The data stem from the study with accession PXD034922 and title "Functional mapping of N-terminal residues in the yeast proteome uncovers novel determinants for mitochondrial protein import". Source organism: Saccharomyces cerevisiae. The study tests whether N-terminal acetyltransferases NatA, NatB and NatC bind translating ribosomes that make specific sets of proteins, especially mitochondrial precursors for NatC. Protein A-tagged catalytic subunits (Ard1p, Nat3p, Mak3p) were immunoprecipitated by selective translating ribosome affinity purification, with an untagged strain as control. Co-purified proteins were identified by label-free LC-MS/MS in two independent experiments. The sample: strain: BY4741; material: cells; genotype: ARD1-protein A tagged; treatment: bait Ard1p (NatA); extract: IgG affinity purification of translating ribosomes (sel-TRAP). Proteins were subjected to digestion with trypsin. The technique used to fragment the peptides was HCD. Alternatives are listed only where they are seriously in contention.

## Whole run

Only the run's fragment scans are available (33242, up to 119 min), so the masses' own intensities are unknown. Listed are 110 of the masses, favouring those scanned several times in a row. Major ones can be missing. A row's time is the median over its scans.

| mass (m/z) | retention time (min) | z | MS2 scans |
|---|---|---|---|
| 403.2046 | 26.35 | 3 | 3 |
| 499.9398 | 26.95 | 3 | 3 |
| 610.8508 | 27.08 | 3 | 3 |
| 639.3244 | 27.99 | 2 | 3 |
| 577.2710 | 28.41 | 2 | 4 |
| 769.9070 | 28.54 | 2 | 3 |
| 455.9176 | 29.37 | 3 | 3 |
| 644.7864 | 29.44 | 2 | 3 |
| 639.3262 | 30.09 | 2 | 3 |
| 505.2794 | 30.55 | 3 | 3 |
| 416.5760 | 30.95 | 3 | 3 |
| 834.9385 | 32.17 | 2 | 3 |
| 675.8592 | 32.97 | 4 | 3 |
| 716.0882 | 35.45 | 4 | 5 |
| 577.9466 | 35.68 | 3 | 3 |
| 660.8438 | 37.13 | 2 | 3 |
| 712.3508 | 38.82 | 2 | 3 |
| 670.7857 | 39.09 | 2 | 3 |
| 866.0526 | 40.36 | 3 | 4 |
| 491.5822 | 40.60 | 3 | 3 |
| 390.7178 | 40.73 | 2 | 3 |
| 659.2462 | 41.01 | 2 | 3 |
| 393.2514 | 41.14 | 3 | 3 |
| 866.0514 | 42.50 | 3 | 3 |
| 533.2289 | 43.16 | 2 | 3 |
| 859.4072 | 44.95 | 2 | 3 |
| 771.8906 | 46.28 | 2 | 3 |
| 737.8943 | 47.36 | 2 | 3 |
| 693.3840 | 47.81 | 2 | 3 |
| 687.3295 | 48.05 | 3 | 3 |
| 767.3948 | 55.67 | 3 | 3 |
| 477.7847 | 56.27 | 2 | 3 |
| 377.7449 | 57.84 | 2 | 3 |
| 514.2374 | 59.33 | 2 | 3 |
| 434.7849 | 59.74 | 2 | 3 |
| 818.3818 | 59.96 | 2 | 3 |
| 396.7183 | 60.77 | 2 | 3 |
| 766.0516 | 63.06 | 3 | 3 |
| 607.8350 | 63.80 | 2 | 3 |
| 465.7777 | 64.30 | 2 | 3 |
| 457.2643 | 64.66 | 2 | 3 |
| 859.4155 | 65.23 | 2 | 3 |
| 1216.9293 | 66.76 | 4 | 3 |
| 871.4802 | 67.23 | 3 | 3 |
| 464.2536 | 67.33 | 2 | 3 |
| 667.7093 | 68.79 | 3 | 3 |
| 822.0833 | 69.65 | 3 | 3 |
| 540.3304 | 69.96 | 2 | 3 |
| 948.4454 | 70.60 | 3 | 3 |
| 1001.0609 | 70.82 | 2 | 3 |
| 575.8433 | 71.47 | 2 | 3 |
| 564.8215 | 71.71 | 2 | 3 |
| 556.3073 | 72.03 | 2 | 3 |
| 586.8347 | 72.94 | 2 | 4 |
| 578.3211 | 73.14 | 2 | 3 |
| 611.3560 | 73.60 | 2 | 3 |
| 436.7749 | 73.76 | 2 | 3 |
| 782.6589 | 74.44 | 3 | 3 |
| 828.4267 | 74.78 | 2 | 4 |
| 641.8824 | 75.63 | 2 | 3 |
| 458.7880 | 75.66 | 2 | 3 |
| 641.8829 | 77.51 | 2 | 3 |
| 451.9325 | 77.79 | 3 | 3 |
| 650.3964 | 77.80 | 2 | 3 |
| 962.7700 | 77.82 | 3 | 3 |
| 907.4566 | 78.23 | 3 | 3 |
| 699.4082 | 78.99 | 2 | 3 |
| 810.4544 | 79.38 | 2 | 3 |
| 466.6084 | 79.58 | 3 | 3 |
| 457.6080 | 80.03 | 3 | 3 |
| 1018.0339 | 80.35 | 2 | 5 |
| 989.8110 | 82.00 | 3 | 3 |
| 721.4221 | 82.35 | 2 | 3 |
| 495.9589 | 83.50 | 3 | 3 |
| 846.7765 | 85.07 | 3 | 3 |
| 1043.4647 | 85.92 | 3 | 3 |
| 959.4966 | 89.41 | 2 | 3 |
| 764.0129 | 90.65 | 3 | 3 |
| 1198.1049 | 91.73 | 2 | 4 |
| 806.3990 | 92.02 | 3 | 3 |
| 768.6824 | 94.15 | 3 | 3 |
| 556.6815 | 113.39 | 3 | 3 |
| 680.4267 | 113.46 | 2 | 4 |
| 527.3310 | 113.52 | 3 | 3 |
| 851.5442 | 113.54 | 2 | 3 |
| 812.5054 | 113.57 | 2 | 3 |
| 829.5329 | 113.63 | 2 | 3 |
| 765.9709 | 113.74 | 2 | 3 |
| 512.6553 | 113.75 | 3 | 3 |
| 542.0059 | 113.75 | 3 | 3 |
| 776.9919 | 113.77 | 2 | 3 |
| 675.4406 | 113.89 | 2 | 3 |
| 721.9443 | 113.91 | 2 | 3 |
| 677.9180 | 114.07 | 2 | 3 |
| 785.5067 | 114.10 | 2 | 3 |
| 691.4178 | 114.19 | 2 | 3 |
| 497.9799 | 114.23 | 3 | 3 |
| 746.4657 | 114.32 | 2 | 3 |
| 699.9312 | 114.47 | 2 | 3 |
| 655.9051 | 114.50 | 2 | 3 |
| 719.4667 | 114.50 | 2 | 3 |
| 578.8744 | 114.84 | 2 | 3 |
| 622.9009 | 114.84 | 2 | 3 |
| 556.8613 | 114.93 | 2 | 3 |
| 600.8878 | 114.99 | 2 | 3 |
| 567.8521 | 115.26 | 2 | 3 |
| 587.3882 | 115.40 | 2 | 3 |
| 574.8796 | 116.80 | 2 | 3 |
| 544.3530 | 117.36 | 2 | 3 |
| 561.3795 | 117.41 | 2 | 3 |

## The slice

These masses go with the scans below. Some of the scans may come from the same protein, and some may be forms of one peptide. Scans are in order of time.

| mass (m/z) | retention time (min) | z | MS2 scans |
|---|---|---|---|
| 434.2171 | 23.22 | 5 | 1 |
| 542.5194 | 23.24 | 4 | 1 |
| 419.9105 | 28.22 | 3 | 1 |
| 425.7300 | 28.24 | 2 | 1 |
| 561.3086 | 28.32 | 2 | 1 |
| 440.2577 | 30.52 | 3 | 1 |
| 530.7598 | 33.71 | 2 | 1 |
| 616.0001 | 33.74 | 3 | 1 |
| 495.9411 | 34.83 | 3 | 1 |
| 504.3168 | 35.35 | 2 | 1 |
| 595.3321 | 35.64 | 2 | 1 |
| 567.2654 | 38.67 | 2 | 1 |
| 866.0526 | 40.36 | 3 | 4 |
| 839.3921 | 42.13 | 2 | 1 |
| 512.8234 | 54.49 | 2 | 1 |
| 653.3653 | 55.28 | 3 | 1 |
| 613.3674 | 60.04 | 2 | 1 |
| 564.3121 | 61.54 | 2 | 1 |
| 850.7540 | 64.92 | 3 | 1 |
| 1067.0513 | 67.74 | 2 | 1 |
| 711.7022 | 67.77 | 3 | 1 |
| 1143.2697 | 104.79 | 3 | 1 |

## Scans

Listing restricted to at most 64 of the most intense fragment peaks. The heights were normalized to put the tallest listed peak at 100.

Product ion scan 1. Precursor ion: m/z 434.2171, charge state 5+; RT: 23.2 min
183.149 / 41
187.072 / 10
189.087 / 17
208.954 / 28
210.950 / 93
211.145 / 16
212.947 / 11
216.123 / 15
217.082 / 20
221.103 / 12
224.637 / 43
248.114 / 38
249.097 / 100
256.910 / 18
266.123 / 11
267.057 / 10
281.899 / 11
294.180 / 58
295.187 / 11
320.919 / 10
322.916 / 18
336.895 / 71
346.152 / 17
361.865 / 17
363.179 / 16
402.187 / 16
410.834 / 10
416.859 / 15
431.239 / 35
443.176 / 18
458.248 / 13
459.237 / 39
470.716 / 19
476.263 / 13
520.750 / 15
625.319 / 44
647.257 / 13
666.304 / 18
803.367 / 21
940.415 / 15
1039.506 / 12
Labelled peaks: y(2) (294.180), y(6) (666.304), y(7) (803.367), y(7)(2+) (402.187), y(8) (940.415), y(8)(2+) (470.716), y(9) (1039.506), y(11)(2+) (625.319), b(2) (266.123), b(3) (363.179), b(4) (476.263), b(2)-18 (248.114), b(2)-17 (249.097), b(3)-17 (346.152), b(4)-18 (458.248), b(4)-17 (459.237), internal-PL-28 (183.149), internal-DA (187.072), internal-SE-28 (189.087), internal-PL (211.145), internal-SE (217.082), internal-PSEE (443.176)
Potential peptides:
1. QHPLPSEEPLVHHDAGEFK (prob. 99%)

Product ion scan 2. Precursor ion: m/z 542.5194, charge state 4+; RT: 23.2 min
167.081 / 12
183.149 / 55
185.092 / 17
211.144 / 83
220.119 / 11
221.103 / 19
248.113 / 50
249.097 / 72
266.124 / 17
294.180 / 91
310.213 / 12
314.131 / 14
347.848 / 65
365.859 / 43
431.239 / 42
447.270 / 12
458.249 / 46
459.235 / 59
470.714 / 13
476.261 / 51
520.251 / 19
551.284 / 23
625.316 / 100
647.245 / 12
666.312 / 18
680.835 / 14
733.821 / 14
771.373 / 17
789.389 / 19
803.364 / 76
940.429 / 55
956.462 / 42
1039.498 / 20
The same neutral mass as scan 1, in a different charge state and at about the same time. The peaks in common include scan 1's b(4), y(2), y(6), y(7), y(8), y(8)(2+), y(9) and y(11)(2+).
Labelled peaks: y(2) (294.180), y(5) (551.284), y(6) (666.312), y(7) (803.364), y(8) (940.429), y(8)(2+) (470.714), y(9) (1039.498), y(9)(2+) (520.251), y(11)(2+) (625.316), b(2) (266.124), b(4) (476.261), b(7) (789.389), y(12)-18(2+) (680.835), b(2)-18 (248.113), b(2)-17 (249.097), b(4)-18 (458.249), b(4)-17 (459.235), b(7)-18 (771.373), internal-PS-18 (167.081), internal-PL-28 (183.149), internal-PS (185.092), internal-PL (211.144), internal-PLV (310.213), internal-PLVH (447.270)
Potential peptides:
1. QHPLPSEEPLVHHDAGEFK (prob. 99%)

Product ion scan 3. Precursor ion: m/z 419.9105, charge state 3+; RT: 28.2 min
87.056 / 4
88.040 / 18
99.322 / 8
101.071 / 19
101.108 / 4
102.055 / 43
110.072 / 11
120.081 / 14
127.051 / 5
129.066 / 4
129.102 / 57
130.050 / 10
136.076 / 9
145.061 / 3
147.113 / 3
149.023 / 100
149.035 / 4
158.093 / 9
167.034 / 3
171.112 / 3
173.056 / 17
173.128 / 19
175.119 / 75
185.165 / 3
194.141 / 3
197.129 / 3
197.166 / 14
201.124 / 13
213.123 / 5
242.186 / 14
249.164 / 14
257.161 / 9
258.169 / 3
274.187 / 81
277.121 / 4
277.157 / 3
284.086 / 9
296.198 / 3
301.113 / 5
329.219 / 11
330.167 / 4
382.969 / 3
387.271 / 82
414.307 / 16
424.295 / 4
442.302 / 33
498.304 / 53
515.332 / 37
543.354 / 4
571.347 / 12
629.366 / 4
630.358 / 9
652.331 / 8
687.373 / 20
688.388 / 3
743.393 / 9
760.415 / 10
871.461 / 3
Labelled peaks: y(1) (175.119), y(2) (274.187), y(3) (387.271), y(3)(2+) (194.141), y(4) (515.332), y(4)(2+) (258.169), y(5) (630.358), y(6) (687.373), b(2) (242.186), b(3) (329.219), b(4) (442.302), b(5) (571.347), b(7) (743.393), b(8) (871.461), y(1)-17 (158.093), y(2)-17 (257.161), y(4)-17 (498.304), b(4)-18 (424.295), a(1) (101.108), a(4) (414.307), a(5) (543.354), precursor(2+) (629.366), internal-GD-28 (145.061), internal-GD (173.056), internal-IS-28 (173.128), internal-IS (201.124), internal-GDQ (301.113), internal-SLE (330.167), D immonium (88.040), Q immonium (101.071), E immonium (102.055)
Potential peptides:
1. KISLEGDQLVR (prob. 99%)

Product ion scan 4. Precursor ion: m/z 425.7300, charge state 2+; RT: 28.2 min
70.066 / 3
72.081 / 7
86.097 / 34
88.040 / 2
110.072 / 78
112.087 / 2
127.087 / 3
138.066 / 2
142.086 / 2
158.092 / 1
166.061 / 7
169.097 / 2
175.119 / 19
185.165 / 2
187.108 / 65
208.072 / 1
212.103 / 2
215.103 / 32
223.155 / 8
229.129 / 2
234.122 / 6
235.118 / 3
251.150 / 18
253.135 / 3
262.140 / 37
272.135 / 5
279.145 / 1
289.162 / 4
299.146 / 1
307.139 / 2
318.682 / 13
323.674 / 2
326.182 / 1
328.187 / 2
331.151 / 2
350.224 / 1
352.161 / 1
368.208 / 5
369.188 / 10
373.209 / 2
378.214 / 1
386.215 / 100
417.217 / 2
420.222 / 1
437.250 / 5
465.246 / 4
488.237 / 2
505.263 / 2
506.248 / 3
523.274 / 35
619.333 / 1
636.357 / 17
Labelled peaks: y(1) (175.119), y(2) (289.162), y(3) (386.215), y(4) (523.274), y(4)(2+) (262.140), y(5) (636.357), y(5)(2+) (318.682), b(2) (215.103), b(3) (328.187), b(4) (465.246), y(1)-17 (158.092), y(2)-17 (272.135), y(3)-17 (369.188), y(4)-18 (505.263), y(4)-17 (506.248), y(5)-17 (619.333), a(1) (88.040), a(2) (187.108), a(4) (437.250), precursor-17(2+) (417.217), internal-PN (212.103), internal-LH-28 (223.155), internal-HP (235.118), internal-LH (251.150), P immonium (70.066), V immonium (72.081), L/I immonium (86.097), H immonium (110.072), R-17 immonium (112.087)
Potential peptides:
1. DVLHPNR (prob. 98%)

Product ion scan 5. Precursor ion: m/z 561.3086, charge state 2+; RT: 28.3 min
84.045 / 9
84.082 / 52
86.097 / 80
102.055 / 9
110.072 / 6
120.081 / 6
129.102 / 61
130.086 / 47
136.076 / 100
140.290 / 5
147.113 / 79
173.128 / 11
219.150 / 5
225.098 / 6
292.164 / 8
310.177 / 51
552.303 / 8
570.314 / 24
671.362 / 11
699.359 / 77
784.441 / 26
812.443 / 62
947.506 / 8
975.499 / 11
Labelled peaks: y(1) (147.113), y(2) (310.177), y(4) (552.303), b(4) (570.314), b(5) (699.359), b(6) (812.443), b(7) (975.499), y(1)-18 (129.102), y(1)-17 (130.086), y(2)-18 (292.164), y(7)-18 (947.506), a(5) (671.362), E-18 immonium (84.045), K-17 immonium (84.082), L/I immonium (86.097), E immonium (102.055), Y immonium (136.076)
Potential peptides:
1. RIWNELYK (prob. 98%)

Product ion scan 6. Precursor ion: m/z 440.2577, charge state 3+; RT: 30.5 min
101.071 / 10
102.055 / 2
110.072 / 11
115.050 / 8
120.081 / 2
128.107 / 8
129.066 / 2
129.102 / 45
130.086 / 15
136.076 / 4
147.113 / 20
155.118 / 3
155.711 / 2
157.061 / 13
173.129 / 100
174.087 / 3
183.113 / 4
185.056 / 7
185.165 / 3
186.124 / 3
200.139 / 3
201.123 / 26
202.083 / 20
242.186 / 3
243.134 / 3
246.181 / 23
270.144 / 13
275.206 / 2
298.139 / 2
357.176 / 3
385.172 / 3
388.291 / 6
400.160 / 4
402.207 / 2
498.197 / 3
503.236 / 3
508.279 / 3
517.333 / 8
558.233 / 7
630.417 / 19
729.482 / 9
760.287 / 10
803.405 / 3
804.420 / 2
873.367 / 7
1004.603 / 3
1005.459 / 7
Labelled peaks: y(1) (147.113), y(2) (275.206), y(3) (388.291), y(4) (517.333), y(5) (630.417), y(6) (729.482), y(9) (1004.603), b(2) (202.083), y(1)-18 (129.102), y(1)-17 (130.086), b(2)-17 (185.056), b(3)-17 (298.139), b(4)-17 (385.172), a(2) (174.087), E immonium (102.055)
Potential peptides:
1. SNLSSTVLELKK (prob. 99%)

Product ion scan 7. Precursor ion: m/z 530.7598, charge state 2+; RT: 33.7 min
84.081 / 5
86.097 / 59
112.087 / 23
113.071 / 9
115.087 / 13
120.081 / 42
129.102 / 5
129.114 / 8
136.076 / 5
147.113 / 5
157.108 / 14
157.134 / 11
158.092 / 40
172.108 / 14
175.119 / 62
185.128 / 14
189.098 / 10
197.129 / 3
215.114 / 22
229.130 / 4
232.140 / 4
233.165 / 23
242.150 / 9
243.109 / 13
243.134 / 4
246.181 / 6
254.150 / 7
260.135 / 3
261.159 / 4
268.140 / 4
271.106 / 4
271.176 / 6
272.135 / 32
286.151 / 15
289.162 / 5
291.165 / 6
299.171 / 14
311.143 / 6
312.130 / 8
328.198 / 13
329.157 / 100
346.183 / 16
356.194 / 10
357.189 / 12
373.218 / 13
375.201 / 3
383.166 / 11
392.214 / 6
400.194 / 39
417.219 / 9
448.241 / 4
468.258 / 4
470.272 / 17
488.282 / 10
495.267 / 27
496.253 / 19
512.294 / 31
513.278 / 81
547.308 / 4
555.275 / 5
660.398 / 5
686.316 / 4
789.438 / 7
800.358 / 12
Labelled peaks: y(1) (147.113), y(3) (291.165), y(4) (392.214), y(5) (555.275), y(6) (686.316), y(7) (800.358), b(2) (261.159), b(3) (375.201), y(1)-18 (129.102), b(3)-18 (357.189), a(2) (233.165), K-17 immonium (84.081), L/I immonium (86.097), F immonium (120.081), Y immonium (136.076)
Potential peptides:
1. FLNMYTSGK (prob. 99%)

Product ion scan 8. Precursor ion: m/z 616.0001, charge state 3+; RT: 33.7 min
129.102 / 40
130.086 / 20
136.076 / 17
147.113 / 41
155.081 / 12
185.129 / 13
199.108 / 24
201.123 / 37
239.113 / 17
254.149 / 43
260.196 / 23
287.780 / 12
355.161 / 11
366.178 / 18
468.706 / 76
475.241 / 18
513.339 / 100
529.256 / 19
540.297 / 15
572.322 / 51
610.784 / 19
Labelled peaks: y(1) (147.113), y(2) (260.196), y(5) (513.339), y(10)(2+) (572.322), b(3) (366.178), b(9)(2+) (529.256), b(10)(2+) (610.784), y(1)-18 (129.102), y(1)-17 (130.086), a(2) (201.123), internal-PG (155.081), internal-TH (239.113), internal-PGV (254.149), internal-PEQ (355.161), internal-HVTH (475.241), Y immonium (136.076)
Potential peptides:
1. VEHVTHPEQYIPGVLK (prob. 90%)

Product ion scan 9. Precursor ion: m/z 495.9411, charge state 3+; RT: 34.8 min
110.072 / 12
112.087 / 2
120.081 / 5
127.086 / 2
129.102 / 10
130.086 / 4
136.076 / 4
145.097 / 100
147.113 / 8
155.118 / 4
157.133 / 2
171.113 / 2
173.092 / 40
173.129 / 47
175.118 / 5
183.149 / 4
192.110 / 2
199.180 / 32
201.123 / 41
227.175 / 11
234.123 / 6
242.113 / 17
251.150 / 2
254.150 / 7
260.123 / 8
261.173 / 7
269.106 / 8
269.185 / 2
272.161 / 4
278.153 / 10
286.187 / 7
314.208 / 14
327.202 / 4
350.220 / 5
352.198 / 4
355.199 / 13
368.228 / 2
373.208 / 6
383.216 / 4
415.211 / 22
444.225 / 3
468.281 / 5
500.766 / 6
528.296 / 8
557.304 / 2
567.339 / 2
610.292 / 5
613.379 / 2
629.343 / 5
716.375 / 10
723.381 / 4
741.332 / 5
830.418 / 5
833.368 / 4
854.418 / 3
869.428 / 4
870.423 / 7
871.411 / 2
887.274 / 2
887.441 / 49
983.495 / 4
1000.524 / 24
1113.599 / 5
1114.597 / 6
Labelled peaks: y(1) (147.113), y(2) (278.153), y(3) (415.211), y(4) (528.296), y(5) (629.343), y(6) (716.375), y(7) (830.418), y(8) (887.441), y(8)(2+) (444.225), y(9) (1000.524), y(9)(2+) (500.766), y(10) (1113.599), y(10)(2+) (557.304), b(2) (173.092), b(3) (260.123), b(4) (373.208), y(1)-18 (129.102), y(1)-17 (130.086), y(8)-18 (869.428), y(9)-17 (983.495), b(3)-18 (242.113), b(4)-18 (355.199), b(5)-18 (468.281), a(2) (145.097), internal-IG (171.113), internal-SI-28 (173.129), internal-II-28 (199.180), internal-SI (201.123), internal-II (227.175), internal-LH (251.150), internal-ASI-18 (254.150), internal-HM (269.106), internal-ASI (272.161), internal-SII (314.208), internal-TLH (352.198), H immonium (110.072), y(10) isotope (1114.597)
Potential peptides:
1. TASIIIGNSTLHMK (prob. 99%)

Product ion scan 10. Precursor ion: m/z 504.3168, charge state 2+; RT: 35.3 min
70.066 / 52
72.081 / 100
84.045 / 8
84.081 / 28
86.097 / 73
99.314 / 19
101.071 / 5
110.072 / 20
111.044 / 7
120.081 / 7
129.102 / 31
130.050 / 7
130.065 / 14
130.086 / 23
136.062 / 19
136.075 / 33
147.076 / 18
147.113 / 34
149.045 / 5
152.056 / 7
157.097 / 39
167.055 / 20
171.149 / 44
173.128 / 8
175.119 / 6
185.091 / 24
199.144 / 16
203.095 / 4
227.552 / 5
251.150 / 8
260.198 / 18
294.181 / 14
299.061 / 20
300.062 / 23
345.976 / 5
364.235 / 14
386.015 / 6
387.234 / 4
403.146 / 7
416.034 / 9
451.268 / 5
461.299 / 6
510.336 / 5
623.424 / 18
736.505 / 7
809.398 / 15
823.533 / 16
Labelled peaks: y(1) (147.113), y(2) (260.198), y(4) (510.336), y(5) (623.424), y(6) (736.505), y(7) (823.533), b(2) (185.091), y(1)-18 (129.102), y(1)-17 (130.086), a(2) (157.097), internal-ILH (364.235), internal-SILH (451.268), P immonium (70.066), K-17 immonium (84.081), L/I immonium (86.097), H immonium (110.072)
Potential peptides:
1. SPSILHILK (prob. 99%)

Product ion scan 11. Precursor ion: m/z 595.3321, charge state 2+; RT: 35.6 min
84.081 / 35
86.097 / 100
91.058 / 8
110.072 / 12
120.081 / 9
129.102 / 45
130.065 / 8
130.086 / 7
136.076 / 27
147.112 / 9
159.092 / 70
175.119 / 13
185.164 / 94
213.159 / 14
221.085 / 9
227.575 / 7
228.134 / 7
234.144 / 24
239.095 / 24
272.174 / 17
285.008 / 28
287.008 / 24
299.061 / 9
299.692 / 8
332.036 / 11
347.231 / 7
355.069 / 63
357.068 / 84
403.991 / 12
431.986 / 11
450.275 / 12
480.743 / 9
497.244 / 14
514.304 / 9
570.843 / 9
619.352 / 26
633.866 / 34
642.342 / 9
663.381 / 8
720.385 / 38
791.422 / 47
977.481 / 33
Labelled peaks: y(1) (147.112), y(2) (234.144), y(3) (347.231), y(7) (720.385), y(8) (791.422), b(2) (213.159), y(1)-18 (129.102), y(1)-17 (130.086), y(9)-17(2+) (480.743), a(2) (185.164), K-17 immonium (84.081), L/I immonium (86.097), W immonium (159.092)
Potential peptides:
1. LVWAGNTTISK (prob. 99%)

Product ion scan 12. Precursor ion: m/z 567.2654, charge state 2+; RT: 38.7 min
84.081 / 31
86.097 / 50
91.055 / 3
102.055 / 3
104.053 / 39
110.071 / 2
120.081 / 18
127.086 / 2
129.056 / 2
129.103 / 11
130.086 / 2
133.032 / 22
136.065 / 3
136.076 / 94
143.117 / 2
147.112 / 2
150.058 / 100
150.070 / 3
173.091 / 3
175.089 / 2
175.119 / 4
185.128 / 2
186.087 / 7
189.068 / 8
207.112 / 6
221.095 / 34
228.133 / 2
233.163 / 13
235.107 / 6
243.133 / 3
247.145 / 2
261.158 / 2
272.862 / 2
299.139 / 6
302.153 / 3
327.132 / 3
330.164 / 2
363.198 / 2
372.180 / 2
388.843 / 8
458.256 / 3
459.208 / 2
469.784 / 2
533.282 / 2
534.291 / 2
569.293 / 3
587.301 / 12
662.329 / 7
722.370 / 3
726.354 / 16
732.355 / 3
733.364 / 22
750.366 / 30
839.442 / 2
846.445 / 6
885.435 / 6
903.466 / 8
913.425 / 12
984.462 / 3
Labelled peaks: y(1) (150.058), y(2) (221.095), b(4) (458.256), b(5) (587.301), b(6) (750.366), b(7) (913.425), b(8) (984.462), b(5)-18 (569.293), b(6)-18 (732.355), a(6) (722.370), a(7) (885.435), internal-YA-28 (207.112), internal-YA (235.107), internal-EL (243.133), internal-YY-28 (299.139), internal-YY (327.132), internal-SEL (330.164), internal-SELE (459.208), K-17 immonium (84.081), L/I immonium (86.097), E immonium (102.055), M immonium (104.053), Y immonium (136.076)
Potential peptides:
1. KSELEYYAM (prob. 98%)

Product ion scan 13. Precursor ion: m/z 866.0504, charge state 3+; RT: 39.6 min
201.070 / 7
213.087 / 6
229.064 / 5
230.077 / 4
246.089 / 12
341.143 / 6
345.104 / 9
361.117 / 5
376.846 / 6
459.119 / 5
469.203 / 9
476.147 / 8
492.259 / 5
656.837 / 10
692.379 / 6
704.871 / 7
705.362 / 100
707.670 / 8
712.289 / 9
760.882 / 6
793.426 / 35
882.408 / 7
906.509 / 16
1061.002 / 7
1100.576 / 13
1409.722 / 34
Labelled peaks: nothing assigned
Potential peptides: unknown

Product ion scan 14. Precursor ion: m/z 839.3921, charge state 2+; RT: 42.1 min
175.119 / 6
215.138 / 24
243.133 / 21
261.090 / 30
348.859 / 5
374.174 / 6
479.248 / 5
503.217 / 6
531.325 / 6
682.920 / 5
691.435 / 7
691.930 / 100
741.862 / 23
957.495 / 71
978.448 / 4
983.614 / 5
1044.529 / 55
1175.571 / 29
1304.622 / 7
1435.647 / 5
Labelled peaks: y(1) (175.119), y(5) (531.325), y(9) (957.495), y(9)(2+) (479.248), y(10) (1044.529), y(11) (1175.571), y(12) (1304.622), y(13) (1435.647), b(2) (243.133), b(3) (374.174), b(4) (503.217), a(2) (215.138), internal-ME (261.090)
Potential peptides:
1. EIMEMSPEAEGTVVR (prob. 99%)

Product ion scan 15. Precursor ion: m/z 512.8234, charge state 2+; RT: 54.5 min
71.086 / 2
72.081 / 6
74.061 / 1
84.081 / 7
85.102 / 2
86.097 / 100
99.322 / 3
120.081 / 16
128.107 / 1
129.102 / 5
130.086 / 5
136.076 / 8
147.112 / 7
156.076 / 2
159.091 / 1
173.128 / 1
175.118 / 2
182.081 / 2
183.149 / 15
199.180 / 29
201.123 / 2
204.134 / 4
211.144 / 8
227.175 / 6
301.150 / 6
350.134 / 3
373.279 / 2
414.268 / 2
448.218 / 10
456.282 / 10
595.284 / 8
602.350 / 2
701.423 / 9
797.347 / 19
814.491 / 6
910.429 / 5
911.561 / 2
Labelled peaks: y(1) (147.112), y(3) (373.279), y(5) (602.350), y(6) (701.423), y(7) (814.491), y(8) (911.561), y(8)(2+) (456.282), b(2) (211.144), y(1)-18 (129.102), y(1)-17 (130.086), a(2) (183.149), internal-LL-28 (199.180), internal-LL (227.175), V immonium (72.081), K-17 immonium (84.081), L/I immonium (86.097)
Potential peptides:
1. LPIVNDLLK (prob. 99%)

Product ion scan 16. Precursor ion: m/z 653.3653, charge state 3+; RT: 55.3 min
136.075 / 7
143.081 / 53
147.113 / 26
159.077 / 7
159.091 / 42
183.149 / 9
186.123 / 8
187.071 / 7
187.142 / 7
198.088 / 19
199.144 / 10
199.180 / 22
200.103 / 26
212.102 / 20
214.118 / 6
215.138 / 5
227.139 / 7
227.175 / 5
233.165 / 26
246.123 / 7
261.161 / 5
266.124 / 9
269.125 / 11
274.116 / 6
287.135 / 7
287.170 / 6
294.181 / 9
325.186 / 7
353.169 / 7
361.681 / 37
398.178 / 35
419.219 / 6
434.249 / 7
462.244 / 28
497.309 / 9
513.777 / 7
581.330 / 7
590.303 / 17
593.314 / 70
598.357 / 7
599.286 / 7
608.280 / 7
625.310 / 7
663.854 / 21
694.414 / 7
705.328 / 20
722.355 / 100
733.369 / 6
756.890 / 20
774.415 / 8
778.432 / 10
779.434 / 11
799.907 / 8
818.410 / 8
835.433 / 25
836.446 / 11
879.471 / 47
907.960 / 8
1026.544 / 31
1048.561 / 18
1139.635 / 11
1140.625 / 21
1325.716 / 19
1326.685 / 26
Labelled peaks: y(3) (398.178), y(5) (625.310), y(6) (722.355), y(6)(2+) (361.681), y(7) (835.433), y(10) (1048.561), b(2) (227.175), b(5) (497.309), b(6) (598.357), y(5)-17 (608.280), y(6)-17 (705.328), y(6)-17(2+) (353.169), y(7)-17 (818.410), b(6)-17 (581.330), b(7)-17 (694.414), a(2) (199.180), internal-GGV (214.118), internal-LPN (325.186), internal-PNIH (462.244), internal-PNIHQ (590.303)
Potential peptides:
1. LLGNVTIAQGGVLPNIHQN (prob. 90%)

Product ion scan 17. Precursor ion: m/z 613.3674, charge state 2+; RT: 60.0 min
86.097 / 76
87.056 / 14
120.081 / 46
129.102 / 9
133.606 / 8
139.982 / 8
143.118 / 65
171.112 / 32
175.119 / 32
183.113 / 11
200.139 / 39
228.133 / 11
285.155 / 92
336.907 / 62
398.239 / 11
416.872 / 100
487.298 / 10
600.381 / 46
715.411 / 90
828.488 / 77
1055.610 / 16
Labelled peaks: y(1) (175.119), y(4) (487.298), y(5) (600.381), y(6) (715.411), y(7) (828.488), y(9) (1055.610), b(2) (171.112), b(3) (285.155), b(4) (398.239), a(2) (143.118), internal-IN-28 (200.139), internal-IN (228.133), L/I immonium (86.097), N immonium (87.056)
Potential peptides:
1. GINLIDLQALR (prob. 99%)

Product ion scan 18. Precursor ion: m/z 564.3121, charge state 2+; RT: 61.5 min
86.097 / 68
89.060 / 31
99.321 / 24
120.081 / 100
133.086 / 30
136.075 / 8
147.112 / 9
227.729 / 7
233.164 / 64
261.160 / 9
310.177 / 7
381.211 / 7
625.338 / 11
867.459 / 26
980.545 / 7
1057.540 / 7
Labelled peaks: y(1) (147.112), y(2) (310.177), y(3) (381.211), y(5) (625.338), y(7) (867.459), y(8) (980.545), b(2) (261.160), a(2) (233.164), L/I immonium (86.097), F immonium (120.081), Y immonium (136.075)
Potential peptides:
1. FLELMLAYK (prob. 99%)

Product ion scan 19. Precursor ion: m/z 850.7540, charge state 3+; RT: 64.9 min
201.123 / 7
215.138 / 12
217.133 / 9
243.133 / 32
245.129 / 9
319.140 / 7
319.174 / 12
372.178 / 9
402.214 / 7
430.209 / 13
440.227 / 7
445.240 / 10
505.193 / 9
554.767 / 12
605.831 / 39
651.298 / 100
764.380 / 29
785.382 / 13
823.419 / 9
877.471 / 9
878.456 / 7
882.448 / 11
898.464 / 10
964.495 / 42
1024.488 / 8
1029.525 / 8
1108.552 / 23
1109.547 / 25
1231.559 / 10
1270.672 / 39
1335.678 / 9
Labelled peaks: y(5) (651.298), y(6) (764.380), y(7) (877.471), y(8) (964.495), b(2) (243.133), b(3) (372.178), b(6) (785.382), b(7) (898.464), b(10) (1231.559), y(17)-18(2+) (1024.488), a(2) (215.138), internal-LS (201.123), internal-LM (245.129), internal-PDYE (505.193)
Potential peptides:
1. IEELYHLMSDQNLSLLPDYEK (prob. 99%)

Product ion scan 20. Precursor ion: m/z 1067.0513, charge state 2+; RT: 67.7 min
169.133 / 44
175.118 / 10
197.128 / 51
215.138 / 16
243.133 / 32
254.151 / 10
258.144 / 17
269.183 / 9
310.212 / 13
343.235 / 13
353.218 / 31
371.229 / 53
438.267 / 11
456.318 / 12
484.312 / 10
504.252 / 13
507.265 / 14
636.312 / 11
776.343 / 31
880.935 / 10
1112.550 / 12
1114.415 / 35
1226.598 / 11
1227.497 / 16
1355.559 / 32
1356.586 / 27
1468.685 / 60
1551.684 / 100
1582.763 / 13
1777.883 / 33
Labelled peaks: y(1) (175.118), y(4) (507.265), y(5) (636.312), y(9) (1112.550), y(10) (1226.598), y(12) (1468.685), y(15) (1777.883), b(2) (243.133), y(15)-17(2+) (880.935), a(2) (215.138), internal-IPV (310.212)
Potential peptides:
1. ELIPVINQNSEFLEANFR (prob. 90%)

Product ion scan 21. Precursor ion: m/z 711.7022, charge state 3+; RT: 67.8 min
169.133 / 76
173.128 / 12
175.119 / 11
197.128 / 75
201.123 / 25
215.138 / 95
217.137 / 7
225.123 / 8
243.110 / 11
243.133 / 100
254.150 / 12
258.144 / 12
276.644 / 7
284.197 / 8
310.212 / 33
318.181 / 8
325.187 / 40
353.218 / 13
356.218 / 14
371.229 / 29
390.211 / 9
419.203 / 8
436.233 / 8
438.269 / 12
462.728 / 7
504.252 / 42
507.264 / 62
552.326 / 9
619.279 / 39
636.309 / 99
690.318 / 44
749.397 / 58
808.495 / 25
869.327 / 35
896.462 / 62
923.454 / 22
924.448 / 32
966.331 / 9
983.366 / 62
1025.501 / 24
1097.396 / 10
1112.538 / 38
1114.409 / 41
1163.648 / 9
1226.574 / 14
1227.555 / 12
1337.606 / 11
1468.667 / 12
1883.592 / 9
Same neutral mass as scan 20, in a different charge state and at about the same time. Recurring here: that scan's b(2), y(1), y(4), y(5), y(9), y(10) and y(12).
Labelled peaks: y(1) (175.119), y(3) (436.233), y(4) (507.264), y(5) (636.309), y(6) (749.397), y(7) (896.462), y(8) (1025.501), y(9) (1112.538), y(10) (1226.574), y(12) (1468.667), b(2) (243.133), b(3) (356.218), y(3)-17 (419.203), y(5)-17 (619.279), y(8)-18(2+) (504.252), y(11)-17 (1337.606), b(2)-18 (225.123), a(2) (215.138), internal-PV-28 (169.133), internal-PV (197.128), internal-NQ (243.110), internal-IPV (310.212)
Potential peptides:
1. ELIPVINQNSEFLEANFR (prob. 99%)

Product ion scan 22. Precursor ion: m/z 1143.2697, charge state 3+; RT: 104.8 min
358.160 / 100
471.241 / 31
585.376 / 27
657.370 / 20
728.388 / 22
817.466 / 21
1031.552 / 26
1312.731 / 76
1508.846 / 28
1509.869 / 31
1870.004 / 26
Labelled peaks: y(5) (585.376), y(7) (817.466), y(9) (1031.552), y(12) (1312.731), y(14) (1508.846), y(17) (1870.004), b(3) (358.160), b(4) (471.241)
Potential peptides:
1. [Acetyl]-SDLLPLATYSLNVEPYTPVPAIDVTMPITVR (prob. 90%)

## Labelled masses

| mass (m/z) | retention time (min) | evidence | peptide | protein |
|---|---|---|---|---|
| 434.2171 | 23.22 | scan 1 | QHPLPSEEPLVHHDAGEFK | PRP43 |
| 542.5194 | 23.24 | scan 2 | QHPLPSEEPLVHHDAGEFK | PRP43 |
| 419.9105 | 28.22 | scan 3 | KISLEGDQLVR | PRP43 |
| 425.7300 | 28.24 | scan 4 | DVLHPNR | RPS24A |
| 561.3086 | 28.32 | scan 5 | RIWNELYK | NOG2 |
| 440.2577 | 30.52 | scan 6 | SNLSSTVLELKK | PRP43 |
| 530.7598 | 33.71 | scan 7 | FLNMYTSGK | NOG2 |
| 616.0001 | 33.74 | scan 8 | VEHVTHPEQYIPGVLK | NOG2 |
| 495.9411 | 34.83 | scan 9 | TASIIIGNSTLHMK | SKI2 |
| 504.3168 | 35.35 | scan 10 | SPSILHILK | SKI2 |
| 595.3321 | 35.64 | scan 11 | LVWAGNTTISK | CFT1 |
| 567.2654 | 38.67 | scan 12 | KSELEYYAM | RPL30 |
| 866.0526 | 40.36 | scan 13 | unknown | - |
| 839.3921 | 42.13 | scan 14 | EIMEMSPEAEGTVVR | SKI2 |
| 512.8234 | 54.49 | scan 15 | LPIVNDLLK | CFT1 |
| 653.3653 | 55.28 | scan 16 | LLGNVTIAQGGVLPNIHQN | HTA1 (or a close relative) |
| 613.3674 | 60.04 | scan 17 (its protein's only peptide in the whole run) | GINLIDLQALR | YBL086C (rests on one peptide) |
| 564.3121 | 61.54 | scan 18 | FLELMLAYK | SKI2 |
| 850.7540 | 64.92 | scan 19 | IEELYHLMSDQNLSLLPDYEK | SKI2 |
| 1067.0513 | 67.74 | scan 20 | ELIPVINQNSEFLEANFR | SKI2 |
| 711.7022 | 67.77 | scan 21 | ELIPVINQNSEFLEANFR | SKI2 |
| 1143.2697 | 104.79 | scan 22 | [Acetyl]-SDLLPLATYSLNVEPYTPVPAIDVTMPITVR | FPR3 |

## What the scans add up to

- Scans 1, 2, 3 and 6: 3 peptides of Pre-mRNA-splicing factor ATP-dependent RNA helicase PRP43 (PRP43, P53131). These scans cover residues 33-51, 322-332 and 460-471 of its 767 residues.
- Scans 5, 7 and 8: 3 peptides of Nucleolar GTP-binding protein 2 (NOG2, P53742). These scans cover residues 38-46, 210-217 and 390-405 of its 486 residues.
- Scans 9, 10, 14, 18, 19, 20 and 21: 6 peptides of Antiviral helicase SKI2 (SKI2, P35207). These scans cover residues 517-534, 871-879, 892-900, 1074-1094, 1226-1240 and 1254-1267 of its 1287 residues.
- Scans 11 and 15: 2 peptides of Protein CFT1 (CFT1, Q06632). These scans cover residues 235-245 and 392-400 of its 1357 residues.